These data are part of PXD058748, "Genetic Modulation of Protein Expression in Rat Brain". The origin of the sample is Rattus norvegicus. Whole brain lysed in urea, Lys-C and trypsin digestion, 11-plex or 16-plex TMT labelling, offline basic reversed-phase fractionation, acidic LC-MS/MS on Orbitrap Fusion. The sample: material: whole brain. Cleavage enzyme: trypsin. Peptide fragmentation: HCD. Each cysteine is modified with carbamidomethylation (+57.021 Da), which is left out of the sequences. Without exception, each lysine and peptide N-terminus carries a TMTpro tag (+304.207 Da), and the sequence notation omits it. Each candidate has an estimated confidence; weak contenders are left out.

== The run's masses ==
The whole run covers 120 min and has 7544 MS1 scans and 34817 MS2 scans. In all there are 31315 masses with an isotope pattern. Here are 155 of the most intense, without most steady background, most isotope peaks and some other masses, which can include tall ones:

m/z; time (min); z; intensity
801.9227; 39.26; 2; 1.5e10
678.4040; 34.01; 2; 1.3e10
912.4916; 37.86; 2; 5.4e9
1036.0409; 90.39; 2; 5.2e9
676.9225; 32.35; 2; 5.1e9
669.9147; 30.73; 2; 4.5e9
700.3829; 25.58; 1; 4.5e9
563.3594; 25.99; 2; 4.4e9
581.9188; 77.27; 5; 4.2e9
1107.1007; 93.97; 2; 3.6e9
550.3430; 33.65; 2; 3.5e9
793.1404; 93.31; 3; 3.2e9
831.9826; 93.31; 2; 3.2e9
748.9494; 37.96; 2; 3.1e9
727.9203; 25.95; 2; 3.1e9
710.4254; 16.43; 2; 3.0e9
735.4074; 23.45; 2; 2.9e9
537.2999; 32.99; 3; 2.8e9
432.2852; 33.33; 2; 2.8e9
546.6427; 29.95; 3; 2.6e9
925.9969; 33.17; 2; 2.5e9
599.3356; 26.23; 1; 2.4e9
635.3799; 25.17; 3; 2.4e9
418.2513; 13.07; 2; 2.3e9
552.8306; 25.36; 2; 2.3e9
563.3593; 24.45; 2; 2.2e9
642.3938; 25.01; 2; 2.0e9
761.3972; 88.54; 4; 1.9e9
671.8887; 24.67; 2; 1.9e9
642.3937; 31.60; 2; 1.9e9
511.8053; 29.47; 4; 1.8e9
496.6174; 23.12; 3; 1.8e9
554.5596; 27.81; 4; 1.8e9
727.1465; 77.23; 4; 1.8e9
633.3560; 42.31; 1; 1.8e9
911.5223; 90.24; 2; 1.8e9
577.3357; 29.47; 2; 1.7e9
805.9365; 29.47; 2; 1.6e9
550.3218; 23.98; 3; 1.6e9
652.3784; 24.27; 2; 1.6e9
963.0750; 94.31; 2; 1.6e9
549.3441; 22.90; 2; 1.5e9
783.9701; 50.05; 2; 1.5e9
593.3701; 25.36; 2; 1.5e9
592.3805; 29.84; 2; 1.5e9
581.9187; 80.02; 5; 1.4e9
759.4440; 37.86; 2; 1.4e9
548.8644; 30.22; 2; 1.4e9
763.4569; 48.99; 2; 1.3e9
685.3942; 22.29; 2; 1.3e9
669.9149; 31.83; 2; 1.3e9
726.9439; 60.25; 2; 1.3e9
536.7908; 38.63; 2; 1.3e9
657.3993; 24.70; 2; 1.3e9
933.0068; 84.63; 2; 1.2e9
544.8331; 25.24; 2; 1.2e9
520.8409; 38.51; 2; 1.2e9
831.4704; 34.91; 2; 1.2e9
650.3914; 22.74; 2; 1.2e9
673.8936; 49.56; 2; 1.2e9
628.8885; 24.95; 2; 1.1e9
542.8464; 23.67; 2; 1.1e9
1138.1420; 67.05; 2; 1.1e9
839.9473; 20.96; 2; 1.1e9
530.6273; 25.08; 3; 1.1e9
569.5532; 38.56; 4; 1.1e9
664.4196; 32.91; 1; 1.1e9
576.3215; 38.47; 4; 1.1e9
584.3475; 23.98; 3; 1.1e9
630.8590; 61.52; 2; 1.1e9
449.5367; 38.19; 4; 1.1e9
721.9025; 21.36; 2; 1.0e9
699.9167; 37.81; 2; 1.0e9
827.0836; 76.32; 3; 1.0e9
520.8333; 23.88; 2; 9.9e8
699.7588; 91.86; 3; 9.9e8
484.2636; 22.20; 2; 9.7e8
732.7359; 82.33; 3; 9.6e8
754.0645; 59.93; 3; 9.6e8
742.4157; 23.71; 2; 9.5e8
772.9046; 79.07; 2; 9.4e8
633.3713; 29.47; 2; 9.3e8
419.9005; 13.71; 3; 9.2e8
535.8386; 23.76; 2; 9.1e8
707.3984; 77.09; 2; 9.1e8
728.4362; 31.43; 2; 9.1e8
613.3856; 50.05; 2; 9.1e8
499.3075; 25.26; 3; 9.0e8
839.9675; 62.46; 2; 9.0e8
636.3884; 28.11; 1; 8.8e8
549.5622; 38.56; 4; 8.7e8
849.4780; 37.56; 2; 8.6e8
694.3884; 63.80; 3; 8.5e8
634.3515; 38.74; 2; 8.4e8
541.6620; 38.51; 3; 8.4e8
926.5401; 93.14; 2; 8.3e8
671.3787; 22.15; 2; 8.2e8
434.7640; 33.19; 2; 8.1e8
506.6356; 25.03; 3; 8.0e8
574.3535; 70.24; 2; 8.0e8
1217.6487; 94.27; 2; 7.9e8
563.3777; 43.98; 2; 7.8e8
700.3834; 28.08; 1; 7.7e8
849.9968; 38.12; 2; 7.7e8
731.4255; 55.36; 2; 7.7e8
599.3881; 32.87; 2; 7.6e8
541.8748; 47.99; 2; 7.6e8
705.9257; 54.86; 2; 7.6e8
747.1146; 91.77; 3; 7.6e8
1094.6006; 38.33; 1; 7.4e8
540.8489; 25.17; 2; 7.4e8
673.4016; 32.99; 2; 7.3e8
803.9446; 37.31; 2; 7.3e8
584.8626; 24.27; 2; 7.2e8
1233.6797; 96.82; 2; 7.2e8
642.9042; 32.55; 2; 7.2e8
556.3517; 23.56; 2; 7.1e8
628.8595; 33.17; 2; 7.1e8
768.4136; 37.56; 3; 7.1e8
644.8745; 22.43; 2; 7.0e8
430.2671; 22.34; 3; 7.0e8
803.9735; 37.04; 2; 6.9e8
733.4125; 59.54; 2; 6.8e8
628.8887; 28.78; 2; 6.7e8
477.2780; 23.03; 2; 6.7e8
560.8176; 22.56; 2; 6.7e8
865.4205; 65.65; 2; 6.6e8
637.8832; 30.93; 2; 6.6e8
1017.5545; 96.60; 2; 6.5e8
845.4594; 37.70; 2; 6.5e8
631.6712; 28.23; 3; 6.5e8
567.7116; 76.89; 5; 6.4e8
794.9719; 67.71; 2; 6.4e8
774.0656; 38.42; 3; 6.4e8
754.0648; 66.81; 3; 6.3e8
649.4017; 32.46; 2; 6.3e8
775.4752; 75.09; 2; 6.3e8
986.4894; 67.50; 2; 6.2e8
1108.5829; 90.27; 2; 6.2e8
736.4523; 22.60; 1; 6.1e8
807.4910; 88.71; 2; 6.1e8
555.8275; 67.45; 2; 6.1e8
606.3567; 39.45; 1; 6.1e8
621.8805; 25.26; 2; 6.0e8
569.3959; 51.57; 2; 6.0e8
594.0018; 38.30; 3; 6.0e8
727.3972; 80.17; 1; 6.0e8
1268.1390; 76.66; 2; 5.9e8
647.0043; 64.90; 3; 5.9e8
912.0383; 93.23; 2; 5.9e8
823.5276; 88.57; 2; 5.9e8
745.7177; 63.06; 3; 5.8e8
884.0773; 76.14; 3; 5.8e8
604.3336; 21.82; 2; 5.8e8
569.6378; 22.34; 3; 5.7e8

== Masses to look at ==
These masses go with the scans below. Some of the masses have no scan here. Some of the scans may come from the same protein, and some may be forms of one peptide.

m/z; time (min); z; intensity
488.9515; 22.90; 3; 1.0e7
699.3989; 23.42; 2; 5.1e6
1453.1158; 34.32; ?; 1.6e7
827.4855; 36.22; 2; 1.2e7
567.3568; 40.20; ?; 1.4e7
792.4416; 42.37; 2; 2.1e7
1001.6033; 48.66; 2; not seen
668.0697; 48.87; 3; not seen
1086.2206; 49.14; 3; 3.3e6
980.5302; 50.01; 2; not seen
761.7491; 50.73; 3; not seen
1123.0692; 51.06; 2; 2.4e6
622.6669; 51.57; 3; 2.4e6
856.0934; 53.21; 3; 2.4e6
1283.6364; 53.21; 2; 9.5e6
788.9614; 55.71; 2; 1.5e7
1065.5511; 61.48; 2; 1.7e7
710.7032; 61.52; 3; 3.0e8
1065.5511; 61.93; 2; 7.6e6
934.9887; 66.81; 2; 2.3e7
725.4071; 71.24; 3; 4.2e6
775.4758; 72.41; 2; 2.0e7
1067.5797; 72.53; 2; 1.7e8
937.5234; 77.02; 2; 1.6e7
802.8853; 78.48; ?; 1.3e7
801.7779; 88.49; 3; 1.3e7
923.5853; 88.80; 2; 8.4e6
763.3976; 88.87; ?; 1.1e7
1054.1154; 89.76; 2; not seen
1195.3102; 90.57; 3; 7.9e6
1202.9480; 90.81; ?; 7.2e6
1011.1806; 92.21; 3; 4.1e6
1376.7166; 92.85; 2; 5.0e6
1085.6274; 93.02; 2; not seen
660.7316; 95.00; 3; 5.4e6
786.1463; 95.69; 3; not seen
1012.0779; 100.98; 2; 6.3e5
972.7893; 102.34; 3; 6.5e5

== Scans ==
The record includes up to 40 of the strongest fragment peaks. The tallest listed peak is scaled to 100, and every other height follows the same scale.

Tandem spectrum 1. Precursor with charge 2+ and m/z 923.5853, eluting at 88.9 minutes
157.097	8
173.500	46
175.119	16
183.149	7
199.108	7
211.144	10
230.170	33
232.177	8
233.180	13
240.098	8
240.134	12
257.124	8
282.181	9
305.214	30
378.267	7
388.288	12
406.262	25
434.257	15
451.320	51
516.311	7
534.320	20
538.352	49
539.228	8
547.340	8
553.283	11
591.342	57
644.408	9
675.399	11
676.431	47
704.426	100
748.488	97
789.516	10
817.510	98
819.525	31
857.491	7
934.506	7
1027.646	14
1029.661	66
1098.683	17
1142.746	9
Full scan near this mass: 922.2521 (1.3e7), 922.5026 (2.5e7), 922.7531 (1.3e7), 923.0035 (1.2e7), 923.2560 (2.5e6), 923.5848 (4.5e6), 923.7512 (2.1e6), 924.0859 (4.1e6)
Ion assignments:
183.149,IP-CO internal
211.144,IP internal
282.181,PLA internal
305.214,tag ion
378.267,a1
406.262,b1
451.320,y1
516.311,b2-H2O
534.320,b2
538.352,y2
591.342,b3
676.431,a4
704.426,b4
748.488,y4
789.516,a5
817.510,b5
819.525,y5
1027.646,b7
1029.661,y7
1098.683,b8
1142.746,y8
ID: TQGIIPLAPISK [near certain, 99%]
Protein: Integrator complex subunit 13 (Ints13, A0A8I5ZWB2)

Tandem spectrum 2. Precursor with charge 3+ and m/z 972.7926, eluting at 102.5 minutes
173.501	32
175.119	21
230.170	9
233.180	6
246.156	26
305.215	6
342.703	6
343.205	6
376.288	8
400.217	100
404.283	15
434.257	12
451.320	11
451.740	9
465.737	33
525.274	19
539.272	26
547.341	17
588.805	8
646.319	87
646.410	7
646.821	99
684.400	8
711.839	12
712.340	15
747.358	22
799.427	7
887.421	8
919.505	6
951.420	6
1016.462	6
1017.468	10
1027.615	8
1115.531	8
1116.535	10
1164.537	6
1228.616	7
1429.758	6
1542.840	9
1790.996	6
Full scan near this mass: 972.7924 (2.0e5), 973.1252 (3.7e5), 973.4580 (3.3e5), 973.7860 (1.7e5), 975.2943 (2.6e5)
Ion assignments:
175.119,y1
305.215,tag ion
342.703,b3 2+
400.217,b4 2+
434.257,b1
465.737,b5 2+
539.272,b6 2+
547.341,b2
588.805,b7 2+
646.319,b8 2+
646.821,b8 2+ isotope
684.400,b3
711.839,b9 2+
712.340,b9 2+ isotope
747.358,b10 2+
799.427,b4
887.421,y8-CH4SO
951.420,y8
1016.462,y9-CH4SO
1115.531,y10-CH4SO
1116.535,y10-CH4SO isotope
1228.616,y11-CH4SO
ID: ELHDMFVDMAMLVESQGEM[Oxidation]IDR [very likely, 95%]
Protein: Syntaxin-1B (Stx1b, P61265)

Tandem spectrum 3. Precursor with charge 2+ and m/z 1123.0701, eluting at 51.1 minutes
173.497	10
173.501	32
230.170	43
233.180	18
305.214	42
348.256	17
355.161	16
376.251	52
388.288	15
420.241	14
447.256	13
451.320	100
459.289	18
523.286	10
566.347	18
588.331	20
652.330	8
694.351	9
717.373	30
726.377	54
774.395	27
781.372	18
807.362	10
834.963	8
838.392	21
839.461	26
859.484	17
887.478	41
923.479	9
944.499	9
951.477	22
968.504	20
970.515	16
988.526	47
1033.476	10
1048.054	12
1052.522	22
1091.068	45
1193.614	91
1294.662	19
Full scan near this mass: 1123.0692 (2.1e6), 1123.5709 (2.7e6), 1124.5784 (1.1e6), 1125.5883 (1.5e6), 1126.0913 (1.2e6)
Ion assignments:
305.214,tag ion
348.256,a1
355.161,PQE internal
376.251,b1
451.320,y1
459.289,b2-CH4SO
523.286,b2
566.347,y2
588.331,b3-CH4SO
652.330,b3
717.373,b4-CH4SO
726.377,y3
774.395,b5-CH4SO
781.372,b4
838.392,b5
839.461,y4
887.478,b6-CH4SO
923.479,a6
951.477,b6
968.504,y5
988.526,b7-CH4SO
1052.522,b7
1091.068,precursor-CH4SO 2+
1193.614,y7
1294.662,y8
ID: AM[Oxidation]EEGLTPQEICDK [near certain, 99%]
Protein: Methionine--tRNA ligase, cytoplasmic (Mars1, A0A8I5ZKR4)

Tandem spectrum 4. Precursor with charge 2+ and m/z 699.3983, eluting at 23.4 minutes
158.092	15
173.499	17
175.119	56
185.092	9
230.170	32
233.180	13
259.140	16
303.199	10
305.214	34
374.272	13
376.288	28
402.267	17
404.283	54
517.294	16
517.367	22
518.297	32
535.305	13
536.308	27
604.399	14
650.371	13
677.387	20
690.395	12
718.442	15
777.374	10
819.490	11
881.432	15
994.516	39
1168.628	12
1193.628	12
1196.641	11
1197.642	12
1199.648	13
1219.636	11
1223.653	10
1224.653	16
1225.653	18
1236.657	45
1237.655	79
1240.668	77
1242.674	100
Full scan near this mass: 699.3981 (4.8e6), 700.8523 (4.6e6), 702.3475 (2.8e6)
Ion assignments:
158.092,y1-NH3
175.119,y1
259.140,y2-NH3
305.214,tag ion
376.288,a1
404.283,b1
517.367,b2
604.399,b3
690.395,precursor-H2O 2+
718.442,b4
777.374,y7-NH3
819.490,b5
881.432,y8
994.516,y9
ID: VLSNTTTTTR [near certain, 99%]
Protein: NBAS subunit of NRZ tethering complex (Nbas, F1M0U5)

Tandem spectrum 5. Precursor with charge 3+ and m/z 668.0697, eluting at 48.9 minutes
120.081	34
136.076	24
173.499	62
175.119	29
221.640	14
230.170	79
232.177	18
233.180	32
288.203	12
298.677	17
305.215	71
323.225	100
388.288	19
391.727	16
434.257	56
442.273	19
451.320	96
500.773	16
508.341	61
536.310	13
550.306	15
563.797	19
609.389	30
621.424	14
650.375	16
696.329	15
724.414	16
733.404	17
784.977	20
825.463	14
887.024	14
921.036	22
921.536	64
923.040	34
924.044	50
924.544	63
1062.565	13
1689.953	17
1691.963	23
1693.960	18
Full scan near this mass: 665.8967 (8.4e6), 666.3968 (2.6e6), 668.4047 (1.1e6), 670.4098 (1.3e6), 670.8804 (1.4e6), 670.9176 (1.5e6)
Ion assignments:
305.215,tag ion
434.257,b1
451.320,y1
733.404,b4
784.977,y9 2+
1062.565,b7
ID: ELGELSEGKK [very likely, 85%]
Protein: 15-oxoprostaglandin 13-reductase (Ptgr3, D4A264)

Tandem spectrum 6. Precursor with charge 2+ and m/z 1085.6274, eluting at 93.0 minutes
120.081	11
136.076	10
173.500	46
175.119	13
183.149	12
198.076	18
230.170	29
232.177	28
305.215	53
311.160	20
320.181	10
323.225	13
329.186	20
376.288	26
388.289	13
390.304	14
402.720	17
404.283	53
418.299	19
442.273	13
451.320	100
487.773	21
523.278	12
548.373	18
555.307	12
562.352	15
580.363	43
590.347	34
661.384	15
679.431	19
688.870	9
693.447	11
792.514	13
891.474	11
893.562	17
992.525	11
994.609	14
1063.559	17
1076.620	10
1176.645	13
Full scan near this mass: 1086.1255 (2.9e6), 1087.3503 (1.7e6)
Ion assignments:
305.215,tag ion
376.288,a1
404.283,b1
451.320,y1
562.352,a3
580.363,y2
590.347,b3
661.384,b4
679.431,y3
792.514,y4
891.474,b6
893.562,y5
992.525,b7
994.609,y6
1063.559,b8
1076.620,precursor-H2O 2+
1176.645,b9
ID: VGEATETALTTLVEK [near certain, 99%]
Protein: Sarcoplasmic/endoplasmic reticulum calcium ATPase 1 (Atp2a1, Q64578)

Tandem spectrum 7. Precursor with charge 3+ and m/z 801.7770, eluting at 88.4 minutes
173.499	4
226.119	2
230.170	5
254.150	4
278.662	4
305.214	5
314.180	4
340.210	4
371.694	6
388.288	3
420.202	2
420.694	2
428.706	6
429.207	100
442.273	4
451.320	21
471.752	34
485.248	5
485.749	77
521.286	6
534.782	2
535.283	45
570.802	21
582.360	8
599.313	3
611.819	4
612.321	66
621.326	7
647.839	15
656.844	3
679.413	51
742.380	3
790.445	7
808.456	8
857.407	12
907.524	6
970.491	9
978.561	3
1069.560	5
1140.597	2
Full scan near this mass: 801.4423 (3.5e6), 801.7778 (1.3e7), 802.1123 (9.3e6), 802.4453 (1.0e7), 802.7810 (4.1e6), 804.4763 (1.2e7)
Ion assignments:
278.662,b2 2+
305.214,tag ion
314.180,b3 2+
340.210,y3 2+
371.694,b4 2+
420.202,b5-H2O 2+
420.694,b5-NH3 2+
429.207,b5 2+
442.273,b1
451.320,y1
485.749,b6 2+
535.283,b7 2+
570.802,b8 2+
582.360,y2
612.321,b9-H2O 2+
621.326,b9 2+
647.839,b10-H2O 2+
656.844,b10 2+
679.413,y3
742.380,b4
790.445,y4-H2O
808.456,y4
857.407,b5
907.524,y5
970.491,b6
978.561,y6
1069.560,b7
1140.597,b8
ID: HNADDIVATALAVEPMK [near certain, 99%]
Protein: Disco-interacting protein 2 homolog A (Dip2a, F1LZ43)

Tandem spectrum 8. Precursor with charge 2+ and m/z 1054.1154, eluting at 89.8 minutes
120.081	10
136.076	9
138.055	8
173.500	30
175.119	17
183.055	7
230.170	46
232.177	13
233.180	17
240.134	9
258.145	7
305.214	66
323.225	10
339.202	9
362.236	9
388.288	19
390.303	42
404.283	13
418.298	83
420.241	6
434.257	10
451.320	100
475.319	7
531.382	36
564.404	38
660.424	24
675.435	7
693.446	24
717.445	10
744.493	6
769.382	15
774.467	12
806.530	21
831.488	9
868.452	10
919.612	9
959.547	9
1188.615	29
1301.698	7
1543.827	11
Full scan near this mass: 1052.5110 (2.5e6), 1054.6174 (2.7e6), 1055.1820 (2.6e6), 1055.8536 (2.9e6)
Ion assignments:
305.214,tag ion
390.303,a1
418.298,b1
451.320,y1
531.382,b2
564.404,y2
660.424,b3
675.435,y3-H2O
693.446,y3
717.445,b4
774.467,b5
806.530,y4
831.488,b6
919.612,y5
959.547,b7
1188.615,b9
1301.698,b10
1543.827,b12
ID: ILEGGGQNDILEIK [near certain, 99%]
Protein: P-type phospholipid transporter (Abca1, A0A8I5ZLK5)

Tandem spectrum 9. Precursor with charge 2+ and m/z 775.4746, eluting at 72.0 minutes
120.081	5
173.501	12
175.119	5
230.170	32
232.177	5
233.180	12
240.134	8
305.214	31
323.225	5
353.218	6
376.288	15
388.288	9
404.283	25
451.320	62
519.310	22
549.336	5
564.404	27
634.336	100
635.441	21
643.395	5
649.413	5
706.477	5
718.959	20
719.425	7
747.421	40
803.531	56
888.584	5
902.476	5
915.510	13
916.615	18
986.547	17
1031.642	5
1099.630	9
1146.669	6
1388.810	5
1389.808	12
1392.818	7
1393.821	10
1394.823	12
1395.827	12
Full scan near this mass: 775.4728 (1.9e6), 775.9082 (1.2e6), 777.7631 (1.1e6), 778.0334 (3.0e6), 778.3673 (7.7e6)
Ion assignments:
240.134,PAA internal
305.214,tag ion
353.218,LPAA internal
376.288,a1
404.283,b1
451.320,y1
519.310,b2
564.404,y2
634.336,b3
635.441,y3
706.477,y4
719.425,a4
747.421,b4
803.531,y5
915.510,b6
916.615,y6
986.547,b7
1031.642,y7
1099.630,b8
1146.669,y8
ID: VDDLPAALK [near certain, 99%]
Protein: Protein GOLM2 (Golm2, D3ZW58)

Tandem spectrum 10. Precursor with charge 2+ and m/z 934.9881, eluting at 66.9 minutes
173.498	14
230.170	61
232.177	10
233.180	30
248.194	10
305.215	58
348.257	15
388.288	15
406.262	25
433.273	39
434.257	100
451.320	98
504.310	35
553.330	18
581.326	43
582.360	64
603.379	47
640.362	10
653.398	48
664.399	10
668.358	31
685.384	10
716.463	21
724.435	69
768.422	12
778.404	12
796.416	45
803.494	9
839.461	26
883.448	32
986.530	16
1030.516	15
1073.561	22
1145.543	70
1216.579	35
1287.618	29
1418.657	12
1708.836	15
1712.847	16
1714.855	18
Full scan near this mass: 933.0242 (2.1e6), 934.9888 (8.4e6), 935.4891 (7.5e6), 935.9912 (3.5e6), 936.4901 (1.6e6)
Ion assignments:
305.215,tag ion
406.262,a1
434.257,b1
451.320,y1
553.330,a2
581.326,b2
582.360,y2
640.362,a3
653.398,y3
668.358,b3
724.435,y4
768.422,a4
778.404,b4-H2O
796.416,b4
839.461,y5
883.448,b5
986.530,y6
1030.516,b6
1073.561,y7
1145.543,b7
1216.579,b8
1287.618,b9
1418.657,b10
ID: EFSQSFDAAMK [near certain, 99%]
Protein: Ubiquitin carboxyl-terminal hydrolase (Uchl5, A6ICP4)

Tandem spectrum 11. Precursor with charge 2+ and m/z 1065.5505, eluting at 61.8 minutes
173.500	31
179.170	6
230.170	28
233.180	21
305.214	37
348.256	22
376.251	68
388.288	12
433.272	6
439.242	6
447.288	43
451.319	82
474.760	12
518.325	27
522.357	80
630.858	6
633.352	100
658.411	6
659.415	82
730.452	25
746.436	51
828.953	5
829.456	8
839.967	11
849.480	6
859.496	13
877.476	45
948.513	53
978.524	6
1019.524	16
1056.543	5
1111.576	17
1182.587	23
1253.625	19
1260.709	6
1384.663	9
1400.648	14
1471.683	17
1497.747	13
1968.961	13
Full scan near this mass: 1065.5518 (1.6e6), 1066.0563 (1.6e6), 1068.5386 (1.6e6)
Ion assignments:
305.214,tag ion
348.256,a1
376.251,b1
447.288,b2
451.319,y1
518.325,b3
522.357,y2
633.352,b4
659.415,y3
730.452,y4
746.436,b5
849.480,a6
859.496,y5
877.476,b6
948.513,b7
1019.524,y6
1056.543,precursor-H2O 2+
1111.576,b8
1182.587,y7
1253.625,y8
1384.663,y9
1400.648,b10
1471.683,b11
1497.747,y10
ID: AAADLMAYCEAHAK [near certain, 99%]
Protein: Guanine nucleotide-binding protein subunit gamma (A0A9X9ZA26)

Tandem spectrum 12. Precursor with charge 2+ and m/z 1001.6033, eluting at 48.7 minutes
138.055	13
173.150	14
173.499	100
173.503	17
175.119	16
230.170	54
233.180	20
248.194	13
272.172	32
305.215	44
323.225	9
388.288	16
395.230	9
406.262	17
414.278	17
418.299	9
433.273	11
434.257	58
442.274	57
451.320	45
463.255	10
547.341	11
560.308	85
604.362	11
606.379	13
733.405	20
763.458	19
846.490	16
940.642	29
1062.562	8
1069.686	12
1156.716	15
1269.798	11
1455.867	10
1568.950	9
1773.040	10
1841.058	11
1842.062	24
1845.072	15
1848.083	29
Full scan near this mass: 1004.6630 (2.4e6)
The same neutral mass as scan 5, in a different charge state and at about the same time. Recurring here: that scan's b1, b4, b7 and y1.
Ion assignments:
305.215,tag ion
406.262,a1
434.257,b1
451.320,y1
547.341,b2
604.362,b3
733.405,b4
846.490,b5
940.642,y3
1062.562,b7
1069.686,y4
1156.716,y5
1269.798,y6
1455.867,y8
1568.950,y9
ID: ELGELSEGKK [near certain, 99%]
Protein: 15-oxoprostaglandin 13-reductase (Ptgr3, D4A264)

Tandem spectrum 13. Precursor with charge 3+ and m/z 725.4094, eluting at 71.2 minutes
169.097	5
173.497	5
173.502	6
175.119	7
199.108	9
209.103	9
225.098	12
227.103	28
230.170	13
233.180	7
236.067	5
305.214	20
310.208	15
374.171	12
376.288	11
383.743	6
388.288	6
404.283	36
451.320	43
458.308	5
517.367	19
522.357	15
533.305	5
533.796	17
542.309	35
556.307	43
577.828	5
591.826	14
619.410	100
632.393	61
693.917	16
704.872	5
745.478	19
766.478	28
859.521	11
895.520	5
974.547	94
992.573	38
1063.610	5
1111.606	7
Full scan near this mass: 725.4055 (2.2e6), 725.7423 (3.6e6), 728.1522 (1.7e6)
Ion assignments:
169.097,AP internal
199.108,PE-CO internal
209.103,HA internal
227.103,PE internal
305.214,tag ion
310.208,y3 2+
374.171,PEF internal
376.288,a1
383.743,y4 2+
404.283,b1
451.320,y1
517.367,b2
522.357,y2
556.307,b7 2+
591.826,b8 2+
619.410,y3
632.393,b3
704.872,b10 2+
745.478,b4
766.478,y4
859.521,b5
895.520,y5
974.547,b6
992.573,y6
1063.610,y7
1111.606,b7
ID: VIDINDHAPEFPAK [near certain, 99%]
Protein: RCG49357 (Pcdhb13, A6J369)

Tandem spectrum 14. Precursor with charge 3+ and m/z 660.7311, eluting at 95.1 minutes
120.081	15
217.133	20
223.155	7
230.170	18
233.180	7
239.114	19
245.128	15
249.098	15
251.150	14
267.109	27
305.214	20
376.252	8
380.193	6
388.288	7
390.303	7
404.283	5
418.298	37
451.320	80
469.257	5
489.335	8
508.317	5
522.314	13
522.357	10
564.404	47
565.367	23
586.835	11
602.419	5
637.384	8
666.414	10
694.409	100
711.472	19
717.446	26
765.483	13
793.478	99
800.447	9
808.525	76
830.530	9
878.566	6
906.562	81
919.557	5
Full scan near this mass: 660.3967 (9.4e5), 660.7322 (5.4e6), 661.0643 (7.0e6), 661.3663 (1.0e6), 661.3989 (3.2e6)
Ion assignments:
120.081,imm(F)
217.133,PF-CO internal
223.155,LH-CO internal
239.114,HE-CO internal
245.128,PF internal
249.098,HE-H2O internal
251.150,LH internal
267.109,HE internal
305.214,tag ion
380.193,LHE internal
390.303,a1
418.298,b1
451.320,y1
522.314,b6 2+
564.404,y2
565.367,b2
586.835,b7 2+
666.414,a3
694.409,b3
711.472,y3
765.483,a4
793.478,b4
808.525,y4
878.566,a5
906.562,b5
919.557,y5-H2O
ID: LFEVLHEPFLK [near certain, 99%]
Protein: ERCC excision repair 1, endonuclease non-catalytic subunit (Ercc1, D3ZAQ9)

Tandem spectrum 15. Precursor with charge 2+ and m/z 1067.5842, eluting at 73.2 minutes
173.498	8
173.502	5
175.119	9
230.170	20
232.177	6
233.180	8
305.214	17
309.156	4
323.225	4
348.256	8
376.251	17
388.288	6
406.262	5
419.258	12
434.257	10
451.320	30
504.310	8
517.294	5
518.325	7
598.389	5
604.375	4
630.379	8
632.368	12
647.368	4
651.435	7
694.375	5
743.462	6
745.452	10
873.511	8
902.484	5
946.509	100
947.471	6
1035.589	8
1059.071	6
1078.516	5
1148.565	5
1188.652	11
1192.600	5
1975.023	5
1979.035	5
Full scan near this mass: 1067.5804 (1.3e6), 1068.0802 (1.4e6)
Ion assignments:
305.214,tag ion
419.258,b1
451.320,y1
518.325,b2
647.368,b3
651.435,y3
947.471,b6
1078.516,b7
ID: NVEGQDMLYQSLK with an M+1 precursor [likely, 75%]
Protein: AP-2 complex subunit beta (Ap2b1, P62944), if the peptide is right

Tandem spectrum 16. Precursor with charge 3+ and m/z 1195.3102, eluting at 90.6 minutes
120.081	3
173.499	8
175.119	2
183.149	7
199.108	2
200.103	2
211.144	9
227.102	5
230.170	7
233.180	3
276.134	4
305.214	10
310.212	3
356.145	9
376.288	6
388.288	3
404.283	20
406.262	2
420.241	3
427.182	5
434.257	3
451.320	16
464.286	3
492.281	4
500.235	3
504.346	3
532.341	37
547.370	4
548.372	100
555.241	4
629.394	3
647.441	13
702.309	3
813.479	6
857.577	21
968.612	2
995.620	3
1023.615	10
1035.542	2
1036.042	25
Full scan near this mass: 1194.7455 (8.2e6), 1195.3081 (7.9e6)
Ion assignments:
120.081,imm(F)
183.149,PL-CO internal
199.108,PE-CO internal
200.103,AQ internal
211.144,PL internal
227.102,PE internal
276.134,QF internal
305.214,tag ion
310.212,PIV internal
356.145,PEE internal
376.288,a1
404.283,b1
427.182,PEEA internal
451.320,y1
492.281,PPSPL internal
500.235,PSSID internal
504.346,a2
532.341,b2
548.372,y2
555.241,PEEAQ internal
629.394,b3
647.441,y3
702.309,PEEAQF internal
813.479,b5
857.577,y5
968.612,y6-NH3
995.620,a7
1023.615,b7
ID: VQPPSPLPSSIDSNSSPEEAQFQPIVPK [very likely, 90%]
Protein: Ankyrin 2 (Ank2, F1M5N3)

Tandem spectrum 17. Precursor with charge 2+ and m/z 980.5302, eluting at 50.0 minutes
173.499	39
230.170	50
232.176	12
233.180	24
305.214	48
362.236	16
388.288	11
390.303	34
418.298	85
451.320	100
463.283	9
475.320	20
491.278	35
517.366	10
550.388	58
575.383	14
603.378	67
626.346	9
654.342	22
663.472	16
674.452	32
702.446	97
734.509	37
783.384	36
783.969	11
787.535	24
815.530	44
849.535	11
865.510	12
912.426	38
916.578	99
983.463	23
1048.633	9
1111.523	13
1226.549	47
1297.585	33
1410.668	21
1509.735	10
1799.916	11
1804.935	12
Ion assignments:
305.214,tag ion
362.236,b1
451.320,y1
463.283,a2
491.278,b2
550.388,y2
626.346,a3
654.342,b3
663.472,y3
734.509,y4
783.384,b4
849.535,y5
912.426,b5
983.463,b6
1048.633,y7
1111.523,b7
1226.549,b8
1297.585,b9
1410.668,b10
1509.735,b11
ID: GEYEEAQDAIVK [near certain, 99%]
Protein: DNA mismatch repair protein Msh2 (Msh2, P54275)

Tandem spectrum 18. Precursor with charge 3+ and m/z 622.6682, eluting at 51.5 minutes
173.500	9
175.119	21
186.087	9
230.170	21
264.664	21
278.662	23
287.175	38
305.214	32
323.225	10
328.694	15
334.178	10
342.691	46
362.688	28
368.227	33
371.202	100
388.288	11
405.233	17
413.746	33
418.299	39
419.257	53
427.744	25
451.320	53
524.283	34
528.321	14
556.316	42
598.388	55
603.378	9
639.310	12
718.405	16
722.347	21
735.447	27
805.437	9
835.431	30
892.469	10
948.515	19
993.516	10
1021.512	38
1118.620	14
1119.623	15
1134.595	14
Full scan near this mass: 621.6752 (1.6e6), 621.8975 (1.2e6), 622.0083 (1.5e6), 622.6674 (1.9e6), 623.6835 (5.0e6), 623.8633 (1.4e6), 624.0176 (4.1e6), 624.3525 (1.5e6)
Ion assignments:
175.119,y1
278.662,b2 2+
305.214,tag ion
334.178,b3-NH3 2+
342.691,b3 2+
362.688,b4-NH3 2+
371.202,b4 2+
419.257,b1
427.744,b5 2+
524.283,y4
528.321,a2
556.316,b2
639.310,y5
722.347,y6-CH4SO
835.431,y7-CH4SO
948.515,y8-CH4SO
1118.620,y10-CH4SO
1119.623,y10-CH4SO isotope
ID: NHQGLLLM[Oxidation]DTTFR [near certain, 99%]
Protein: Pyruvate carboxylase, mitochondrial (Pc, P52873)

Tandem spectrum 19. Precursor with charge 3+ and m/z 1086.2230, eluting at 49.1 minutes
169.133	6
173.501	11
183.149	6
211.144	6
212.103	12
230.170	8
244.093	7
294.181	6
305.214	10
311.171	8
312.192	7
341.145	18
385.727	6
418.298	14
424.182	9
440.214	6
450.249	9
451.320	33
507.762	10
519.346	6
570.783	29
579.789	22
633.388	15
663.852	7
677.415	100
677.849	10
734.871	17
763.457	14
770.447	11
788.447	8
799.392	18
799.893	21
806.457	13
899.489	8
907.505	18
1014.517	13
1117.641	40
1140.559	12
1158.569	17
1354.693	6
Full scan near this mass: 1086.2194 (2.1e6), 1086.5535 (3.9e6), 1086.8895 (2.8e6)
Ion assignments:
183.149,PL-CO internal
211.144,PL internal
212.103,PN internal
244.093,NE internal
294.181,TPL-H2O internal
305.214,tag ion
311.171,PVN internal
312.192,TPL internal
341.145,NEP internal
385.727,b4 2+
418.298,b1
440.214,PVNE internal
450.249,b5 2+
451.320,y1
507.762,b6 2+
519.346,b2
570.783,b8-H2O 2+
579.789,b8 2+
633.388,b3
677.415,y3
677.849,b10 2+
734.871,b11 2+
770.447,b4
788.447,y4-H2O
799.392,b12 2+
799.893,b12 2+ isotope
806.457,y4
899.489,b5
907.505,y5
1014.517,b6
1117.641,y7
1140.559,b8-H2O
1158.569,b8
1354.693,b10
ID: ITNHEDGSPVNEPNETTPLTEPEK [near certain, 99%]
Protein: Neural cell adhesion molecule 2 (Ncam2, Q6RKB3)

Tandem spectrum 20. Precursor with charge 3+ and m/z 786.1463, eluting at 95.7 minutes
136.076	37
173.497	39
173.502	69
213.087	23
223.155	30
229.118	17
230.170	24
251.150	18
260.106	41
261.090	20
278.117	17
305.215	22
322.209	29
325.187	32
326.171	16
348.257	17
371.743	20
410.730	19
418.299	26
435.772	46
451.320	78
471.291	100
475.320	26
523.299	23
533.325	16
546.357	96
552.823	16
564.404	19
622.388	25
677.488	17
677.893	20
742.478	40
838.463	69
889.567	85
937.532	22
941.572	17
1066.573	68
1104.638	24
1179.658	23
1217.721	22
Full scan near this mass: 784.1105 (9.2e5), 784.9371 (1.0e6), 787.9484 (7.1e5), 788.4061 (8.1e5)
Ion assignments:
136.076,imm(Y)
305.215,tag ion
325.187,PVQ internal
326.171,IPD internal
451.320,y1
475.320,b2
546.357,b3
564.404,y2
677.488,y3
677.893,b10 2+
742.478,b5
889.567,y5
941.572,b7
1104.638,b8
1217.721,b9
ID: GLAPVQAYLHIPDIIK [near certain, 99%]
Protein: Pyruvate carboxylase, mitochondrial (Pc, P52873)

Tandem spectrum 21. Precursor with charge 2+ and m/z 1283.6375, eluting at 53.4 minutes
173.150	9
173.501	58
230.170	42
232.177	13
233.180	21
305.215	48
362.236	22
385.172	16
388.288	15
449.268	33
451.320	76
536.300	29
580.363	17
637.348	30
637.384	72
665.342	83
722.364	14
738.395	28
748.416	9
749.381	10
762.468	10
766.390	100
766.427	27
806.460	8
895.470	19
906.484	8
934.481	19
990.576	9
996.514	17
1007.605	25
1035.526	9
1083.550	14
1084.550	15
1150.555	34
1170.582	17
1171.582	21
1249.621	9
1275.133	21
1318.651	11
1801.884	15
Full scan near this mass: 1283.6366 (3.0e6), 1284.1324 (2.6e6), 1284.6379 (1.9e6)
Ion assignments:
305.215,tag ion
362.236,b1
385.172,PATD internal
449.268,b2
451.320,y1
536.300,b3
580.363,y2
637.348,a4
637.384,y3
665.342,b4
738.395,a5
748.416,y4-H2O
766.390,b5
766.427,y4
895.470,y5
906.484,a7
934.481,b7
996.514,y6
1035.526,b8
1083.550,y7
1084.550,y7 isotope
1150.555,b9
1170.582,y8
1171.582,y8 isotope
1249.621,b10
1275.133,precursor-NH3 2+
ID: GSSETPATDVFSSTEEGEK [near certain, 99%]
Protein: 26S proteasome non-ATPase regulatory subunit 12 (Psmd12, Q5XIC6)

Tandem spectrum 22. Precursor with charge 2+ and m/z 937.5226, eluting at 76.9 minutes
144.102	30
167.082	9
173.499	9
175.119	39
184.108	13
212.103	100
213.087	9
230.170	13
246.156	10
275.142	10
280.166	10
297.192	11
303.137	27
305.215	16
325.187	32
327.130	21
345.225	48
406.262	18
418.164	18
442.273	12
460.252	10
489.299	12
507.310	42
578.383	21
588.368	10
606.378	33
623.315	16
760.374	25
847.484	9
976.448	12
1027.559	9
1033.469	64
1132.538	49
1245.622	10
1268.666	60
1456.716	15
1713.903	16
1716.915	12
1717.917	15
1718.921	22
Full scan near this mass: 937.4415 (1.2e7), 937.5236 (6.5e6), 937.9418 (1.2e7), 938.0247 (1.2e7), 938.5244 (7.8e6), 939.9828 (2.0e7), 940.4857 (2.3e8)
Ion assignments:
175.119,y1
305.215,tag ion
406.262,b1
489.299,b2-H2O
507.310,b2
578.383,a3
588.368,b3-H2O
606.378,b3
847.484,b6
1027.559,y9
1268.666,y12
ID: TTVPSGPPMTAILER [very likely, 90%]
Protein: SET binding factor 1 (Sbf1, M0RAP5)

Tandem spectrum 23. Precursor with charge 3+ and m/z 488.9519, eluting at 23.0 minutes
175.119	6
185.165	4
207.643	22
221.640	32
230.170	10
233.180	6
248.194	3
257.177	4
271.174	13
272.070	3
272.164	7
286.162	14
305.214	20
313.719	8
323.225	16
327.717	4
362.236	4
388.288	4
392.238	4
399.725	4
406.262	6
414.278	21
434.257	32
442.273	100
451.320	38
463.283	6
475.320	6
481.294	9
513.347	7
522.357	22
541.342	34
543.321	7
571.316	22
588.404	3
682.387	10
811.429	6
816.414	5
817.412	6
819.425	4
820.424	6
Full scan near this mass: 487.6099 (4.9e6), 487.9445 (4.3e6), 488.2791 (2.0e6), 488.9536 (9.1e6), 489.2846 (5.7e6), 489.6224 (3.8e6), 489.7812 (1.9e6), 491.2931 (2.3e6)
Ion assignments:
221.640,b1 2+
271.174,b2 2+
305.214,tag ion
327.717,b3 2+
392.238,b4 2+
414.278,a1
442.273,b1
451.320,y1
513.347,a2
522.357,y2
541.342,b2
682.387,y3
811.429,y4
ID: HVIECAK [near certain, 98%]
Protein: DNA mismatch repair protein Msh2 (Msh2, P54275)

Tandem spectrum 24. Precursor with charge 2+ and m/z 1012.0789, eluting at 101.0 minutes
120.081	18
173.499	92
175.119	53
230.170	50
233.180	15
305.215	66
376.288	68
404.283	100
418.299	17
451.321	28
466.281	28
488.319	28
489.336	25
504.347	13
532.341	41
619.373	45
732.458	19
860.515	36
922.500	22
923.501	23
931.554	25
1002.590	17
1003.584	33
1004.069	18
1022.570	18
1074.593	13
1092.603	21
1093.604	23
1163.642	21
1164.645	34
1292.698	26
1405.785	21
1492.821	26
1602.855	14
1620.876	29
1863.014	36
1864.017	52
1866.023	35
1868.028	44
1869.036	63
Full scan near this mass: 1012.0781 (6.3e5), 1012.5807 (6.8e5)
Ion assignments:
120.081,imm(F)
175.119,y1
305.215,tag ion
376.288,a1
404.283,b1
488.319,y4
504.347,a2
532.341,b2
619.373,b3
732.458,b4
860.515,b5
922.500,y8
923.501,y8 isotope
931.554,b6
1002.590,b7
1074.593,y10-H2O
1092.603,y10
1093.604,y10 isotope
1163.642,y11
1602.855,y15-NH3
ID: VQSLQAAVGTFESILR [near certain, 99%]
Protein: Cytoskeleton-associated protein 4 (Ckap4, D3ZH41)

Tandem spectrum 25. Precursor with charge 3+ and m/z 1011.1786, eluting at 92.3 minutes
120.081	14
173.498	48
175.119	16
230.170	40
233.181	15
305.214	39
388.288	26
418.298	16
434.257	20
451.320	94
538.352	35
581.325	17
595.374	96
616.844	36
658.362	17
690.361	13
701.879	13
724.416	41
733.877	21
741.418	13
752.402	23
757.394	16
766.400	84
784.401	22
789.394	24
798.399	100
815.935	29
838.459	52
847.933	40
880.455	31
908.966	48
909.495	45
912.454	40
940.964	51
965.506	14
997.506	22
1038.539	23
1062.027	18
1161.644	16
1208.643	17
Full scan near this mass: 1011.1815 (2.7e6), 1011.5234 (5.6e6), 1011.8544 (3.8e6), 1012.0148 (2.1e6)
Ion assignments:
305.214,tag ion
418.298,b1
451.320,y1
538.352,y2
581.325,b7 2+
595.374,y3
616.844,b8 2+
690.361,b9 2+
724.416,y4
733.877,b10 2+
789.394,b11-H2O 2+
798.399,b11 2+
838.459,y5
847.933,b12 2+
909.495,y6
912.454,b13 2+
940.964,b14 2+
997.506,b15 2+
1038.539,y7
1062.027,b16 2+
1161.644,b7
1208.643,y9
ID: LREELSEAM[Oxidation]SEVEGLEANEGSK [very likely, 90%]
Protein: Cytohesin-2 (Cyth2, P63035)

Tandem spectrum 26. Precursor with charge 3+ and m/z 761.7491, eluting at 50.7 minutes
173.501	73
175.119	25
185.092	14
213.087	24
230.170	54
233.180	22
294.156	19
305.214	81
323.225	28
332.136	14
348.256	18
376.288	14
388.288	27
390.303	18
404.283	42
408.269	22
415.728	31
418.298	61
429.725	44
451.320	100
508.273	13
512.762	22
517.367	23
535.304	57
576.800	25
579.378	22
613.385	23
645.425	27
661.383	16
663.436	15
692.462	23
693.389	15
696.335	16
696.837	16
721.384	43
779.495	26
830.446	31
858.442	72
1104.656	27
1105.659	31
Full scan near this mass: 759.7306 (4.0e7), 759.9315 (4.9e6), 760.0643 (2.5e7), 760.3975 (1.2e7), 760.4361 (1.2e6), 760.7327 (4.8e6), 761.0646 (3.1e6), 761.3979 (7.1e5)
Ion assignments:
305.214,tag ion
429.725,b4 2+
451.320,y1
512.762,b6-H2O 2+
535.304,b2
579.378,y2
692.462,y3
693.389,a3
696.335,b9 2+
696.837,b9 2+ isotope
721.384,b3
779.495,y4
830.446,a4
858.442,b4
1104.656,y7
1105.659,y7 isotope
ID: TEWHPSHPDISLQK [near certain, 99%]
Protein: Ankyrin 2 (Ank2, F1M5N3)

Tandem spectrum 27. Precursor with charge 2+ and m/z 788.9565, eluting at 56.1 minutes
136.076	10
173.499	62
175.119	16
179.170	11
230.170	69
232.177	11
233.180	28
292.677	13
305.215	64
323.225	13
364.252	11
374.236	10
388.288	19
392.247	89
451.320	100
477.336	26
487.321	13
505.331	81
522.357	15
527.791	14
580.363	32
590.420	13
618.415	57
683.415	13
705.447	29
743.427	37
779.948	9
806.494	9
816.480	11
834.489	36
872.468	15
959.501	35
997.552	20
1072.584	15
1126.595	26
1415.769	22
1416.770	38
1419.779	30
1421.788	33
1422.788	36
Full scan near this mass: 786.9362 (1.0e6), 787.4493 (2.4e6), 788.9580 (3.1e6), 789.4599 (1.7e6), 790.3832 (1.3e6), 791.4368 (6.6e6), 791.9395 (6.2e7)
Ion assignments:
136.076,imm(Y)
305.215,tag ion
364.252,a1
392.247,b1
451.320,y1
477.336,a2
487.321,b2-H2O
505.331,b2
527.791,y6-H2O 2+
580.363,y2
590.420,a3
618.415,b3
705.447,b4
743.427,y3
779.948,precursor-H2O 2+
806.494,a5
816.480,b5-H2O
834.489,b5
872.468,y4
959.501,y5
997.552,b6
1072.584,y6
1126.595,b7
ID: SIISEYEK [near certain, 99%]
Protein: RPA-interacting protein (Rpain, Q4G2Y1)

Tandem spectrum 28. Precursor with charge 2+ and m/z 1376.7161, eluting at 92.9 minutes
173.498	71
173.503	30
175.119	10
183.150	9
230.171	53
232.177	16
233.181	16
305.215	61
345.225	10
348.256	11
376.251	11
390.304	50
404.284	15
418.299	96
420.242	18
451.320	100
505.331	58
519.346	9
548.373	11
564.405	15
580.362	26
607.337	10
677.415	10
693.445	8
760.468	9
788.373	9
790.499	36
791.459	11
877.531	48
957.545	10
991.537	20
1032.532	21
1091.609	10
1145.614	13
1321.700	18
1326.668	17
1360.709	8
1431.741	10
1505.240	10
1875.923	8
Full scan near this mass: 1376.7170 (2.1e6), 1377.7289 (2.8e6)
Ion assignments:
305.215,tag ion
390.304,a1
418.299,b1
451.320,y1
505.331,b2
580.362,y2
693.445,y3
790.499,y4
877.531,y5
1032.532,b6
1145.614,b7
1321.700,y9
1360.709,b9
1431.741,b10
1875.923,b14
ID: LSPWEDLSQAPTMDSPLEK [near certain, 99%]
Protein: Phospholipid phosphatase-related protein type 2 (Plppr2, Q6W5G4)

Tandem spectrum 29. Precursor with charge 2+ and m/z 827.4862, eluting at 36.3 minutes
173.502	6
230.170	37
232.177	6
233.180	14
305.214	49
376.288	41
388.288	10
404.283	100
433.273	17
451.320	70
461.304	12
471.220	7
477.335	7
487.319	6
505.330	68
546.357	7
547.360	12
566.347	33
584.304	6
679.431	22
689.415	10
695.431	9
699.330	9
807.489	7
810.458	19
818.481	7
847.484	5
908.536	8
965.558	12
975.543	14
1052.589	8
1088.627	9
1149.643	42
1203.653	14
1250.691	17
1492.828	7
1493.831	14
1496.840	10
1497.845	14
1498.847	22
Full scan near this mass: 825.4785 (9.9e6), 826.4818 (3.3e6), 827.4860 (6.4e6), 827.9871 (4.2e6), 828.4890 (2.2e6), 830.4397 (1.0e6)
Ion assignments:
305.214,tag ion
376.288,a1
404.283,b1
451.320,y1
471.220,PSGTQ internal
477.335,a2
487.319,b2-H2O
505.330,b2
566.347,y2
584.304,PSGTQI internal
679.431,y3
689.415,b4
807.489,y4
818.481,precursor-H2O 2+
847.484,b6
908.536,y5
965.558,y6
975.543,b7
1052.589,y7
1088.627,b8
1149.643,y8
1203.653,b9
1250.691,y9
ID: VTPSGTQIDK [near certain, 99%]
Protein: SCY1 like pseudokinase 2 (Scyl2, A0A8I6AFM7)

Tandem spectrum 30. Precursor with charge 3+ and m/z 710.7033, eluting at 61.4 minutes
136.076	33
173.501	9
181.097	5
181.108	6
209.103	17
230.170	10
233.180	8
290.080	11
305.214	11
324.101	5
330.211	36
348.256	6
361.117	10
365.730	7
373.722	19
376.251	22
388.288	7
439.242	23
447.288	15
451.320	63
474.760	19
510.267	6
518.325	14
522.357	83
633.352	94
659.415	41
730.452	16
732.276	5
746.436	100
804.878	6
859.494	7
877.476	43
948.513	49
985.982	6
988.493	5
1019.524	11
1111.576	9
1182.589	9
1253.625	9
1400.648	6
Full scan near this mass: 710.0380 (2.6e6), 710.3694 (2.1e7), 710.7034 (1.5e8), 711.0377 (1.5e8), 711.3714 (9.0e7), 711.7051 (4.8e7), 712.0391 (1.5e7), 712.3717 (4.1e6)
The same neutral mass as scan 11, at another charge and at about the same time. The peaks in common include that scan's y1, y2, y3, y4, y5, y6, y7 and y8.
Ion assignments:
136.076,imm(Y)
181.108,AH-CO internal
209.103,AH internal
290.080,CE internal
305.214,tag ion
324.101,YC internal
330.211,y3 2+
348.256,a1
361.117,CEA internal
365.730,y4 2+
376.251,b1
447.288,b2
451.320,y1
510.267,y6 2+
518.325,b3
522.357,y2
633.352,b4
659.415,y3
730.452,y4
746.436,b5
804.878,b12 2+
859.494,y5
877.476,b6
948.513,b7
1019.524,y6
1111.576,b8
1182.589,y7
1253.625,y8
1400.648,b10
ID: AAADLMAYCEAHAK [near certain, 99%]
Protein: Guanine nucleotide-binding protein subunit gamma (A0A9X9ZA26)

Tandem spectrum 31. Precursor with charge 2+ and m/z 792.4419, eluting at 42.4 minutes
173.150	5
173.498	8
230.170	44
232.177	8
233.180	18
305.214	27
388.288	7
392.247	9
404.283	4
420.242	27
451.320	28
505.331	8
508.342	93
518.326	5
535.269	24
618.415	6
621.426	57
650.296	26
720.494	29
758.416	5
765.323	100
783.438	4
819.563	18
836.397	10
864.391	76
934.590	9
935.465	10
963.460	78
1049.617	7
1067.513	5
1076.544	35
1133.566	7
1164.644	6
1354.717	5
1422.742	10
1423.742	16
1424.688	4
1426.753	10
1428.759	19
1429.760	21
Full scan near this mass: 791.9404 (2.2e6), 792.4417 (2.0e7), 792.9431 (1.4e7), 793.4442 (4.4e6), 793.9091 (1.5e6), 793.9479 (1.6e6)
Ion assignments:
305.214,tag ion
392.247,a1
420.242,b1
451.320,y1
508.342,y2
535.269,b2
621.426,y3
650.296,b3
720.494,y4
765.323,b4
783.438,precursor-H2O 2+
819.563,y5
836.397,a5
864.391,b5
934.590,y6
935.465,a6
963.460,b6
1049.617,y7
1076.544,b7
1133.566,b8
1164.644,y8
ID: DDDDVVIGK [near certain, 99%]
Protein: Actin-related protein 2/3 complex subunit 2 (Arpc2, P85970)

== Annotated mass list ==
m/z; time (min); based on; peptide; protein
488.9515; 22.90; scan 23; HVIECAK; Msh2
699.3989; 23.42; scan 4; VLSNTTTTTR; Nbas
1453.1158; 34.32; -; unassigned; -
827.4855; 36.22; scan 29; VTPSGTQIDK; Scyl2
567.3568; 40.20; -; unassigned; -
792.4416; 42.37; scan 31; DDDDVVIGK; Arpc2
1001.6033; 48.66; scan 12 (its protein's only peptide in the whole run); ELGELSEGKK; Ptgr3 (rests on one peptide)
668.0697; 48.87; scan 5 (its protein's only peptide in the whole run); ELGELSEGKK; Ptgr3 (rests on one peptide)
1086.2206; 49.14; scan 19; ITNHEDGSPVNEPNETTPLTEPEK; Ncam2
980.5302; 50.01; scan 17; GEYEEAQDAIVK; Msh2
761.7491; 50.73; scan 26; TEWHPSHPDISLQK; Ank2
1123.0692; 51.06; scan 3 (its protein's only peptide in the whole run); AM[Oxidation]EEGLTPQEICDK; Mars1 (rests on one peptide)
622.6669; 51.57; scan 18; NHQGLLLM[Oxidation]DTTFR; Pc
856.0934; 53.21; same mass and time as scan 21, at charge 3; GSSETPATDVFSSTEEGEK; Psmd12
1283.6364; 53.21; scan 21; GSSETPATDVFSSTEEGEK; Psmd12
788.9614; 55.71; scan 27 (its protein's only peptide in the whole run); SIISEYEK; Rpain (rests on one peptide)
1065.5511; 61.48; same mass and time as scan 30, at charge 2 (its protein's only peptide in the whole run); AAADLMAYCEAHAK; Guanine nucleotide-binding protein subunit gamma (A0A9X9ZA26) (rests on one peptide)
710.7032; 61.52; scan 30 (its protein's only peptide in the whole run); AAADLMAYCEAHAK; Guanine nucleotide-binding protein subunit gamma (A0A9X9ZA26) (rests on one peptide)
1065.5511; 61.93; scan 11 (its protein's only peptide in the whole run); AAADLMAYCEAHAK; Guanine nucleotide-binding protein subunit gamma (A0A9X9ZA26) (rests on one peptide)
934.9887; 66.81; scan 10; EFSQSFDAAMK; Uchl5
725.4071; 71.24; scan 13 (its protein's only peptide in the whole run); VIDINDHAPEFPAK; Pcdhb13 (rests on one peptide)
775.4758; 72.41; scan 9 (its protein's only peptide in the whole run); VDDLPAALK; Golm2 (rests on one peptide)
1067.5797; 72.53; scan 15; NVEGQDMLYQSLK with an M+1 precursor (uncertain); Ap2b1, if the peptide is right
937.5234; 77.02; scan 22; TTVPSGPPMTAILER; Sbf1
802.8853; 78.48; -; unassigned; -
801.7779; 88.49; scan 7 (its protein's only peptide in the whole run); HNADDIVATALAVEPMK; Dip2a (rests on one peptide)
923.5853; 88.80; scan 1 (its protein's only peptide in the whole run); TQGIIPLAPISK; Ints13 (rests on one peptide)
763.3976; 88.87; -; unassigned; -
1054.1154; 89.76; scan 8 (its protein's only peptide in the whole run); ILEGGGQNDILEIK; Abca1 (rests on one peptide)
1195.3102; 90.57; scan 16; VQPPSPLPSSIDSNSSPEEAQFQPIVPK; Ank2
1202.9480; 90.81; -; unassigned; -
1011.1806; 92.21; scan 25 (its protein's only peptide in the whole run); LREELSEAM[Oxidation]SEVEGLEANEGSK; Cyth2 (rests on one peptide)
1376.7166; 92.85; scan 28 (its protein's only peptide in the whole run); LSPWEDLSQAPTMDSPLEK; Plppr2 (rests on one peptide)
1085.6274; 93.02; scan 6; VGEATETALTTLVEK; Atp2a1
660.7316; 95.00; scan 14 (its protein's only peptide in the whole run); LFEVLHEPFLK; Ercc1 (rests on one peptide)
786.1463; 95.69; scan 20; GLAPVQAYLHIPDIIK; Pc
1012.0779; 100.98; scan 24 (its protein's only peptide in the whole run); VQSLQAAVGTFESILR; Ckap4 (rests on one peptide)
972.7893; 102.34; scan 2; ELHDMFVDMAMLVESQGEM[Oxidation]IDR; Stx1b

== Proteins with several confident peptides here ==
- Scans 16 and 26: 2 peptides of Ankyrin 2 (Ank2, F1M5N3). These scans cover residues 2649-2676 and 3312-3325 of its 4017 residues.
- Scans 17 and 23: 2 peptides of DNA mismatch repair protein Msh2 (Msh2, P54275). These scans cover residues 568-579 and 839-845 of its 933 residues.
- Scans 18 and 20: 2 peptides of Pyruvate carboxylase, mitochondrial (Pc, P52873). These scans cover residues 89-104 and 559-571 of its 1178 residues.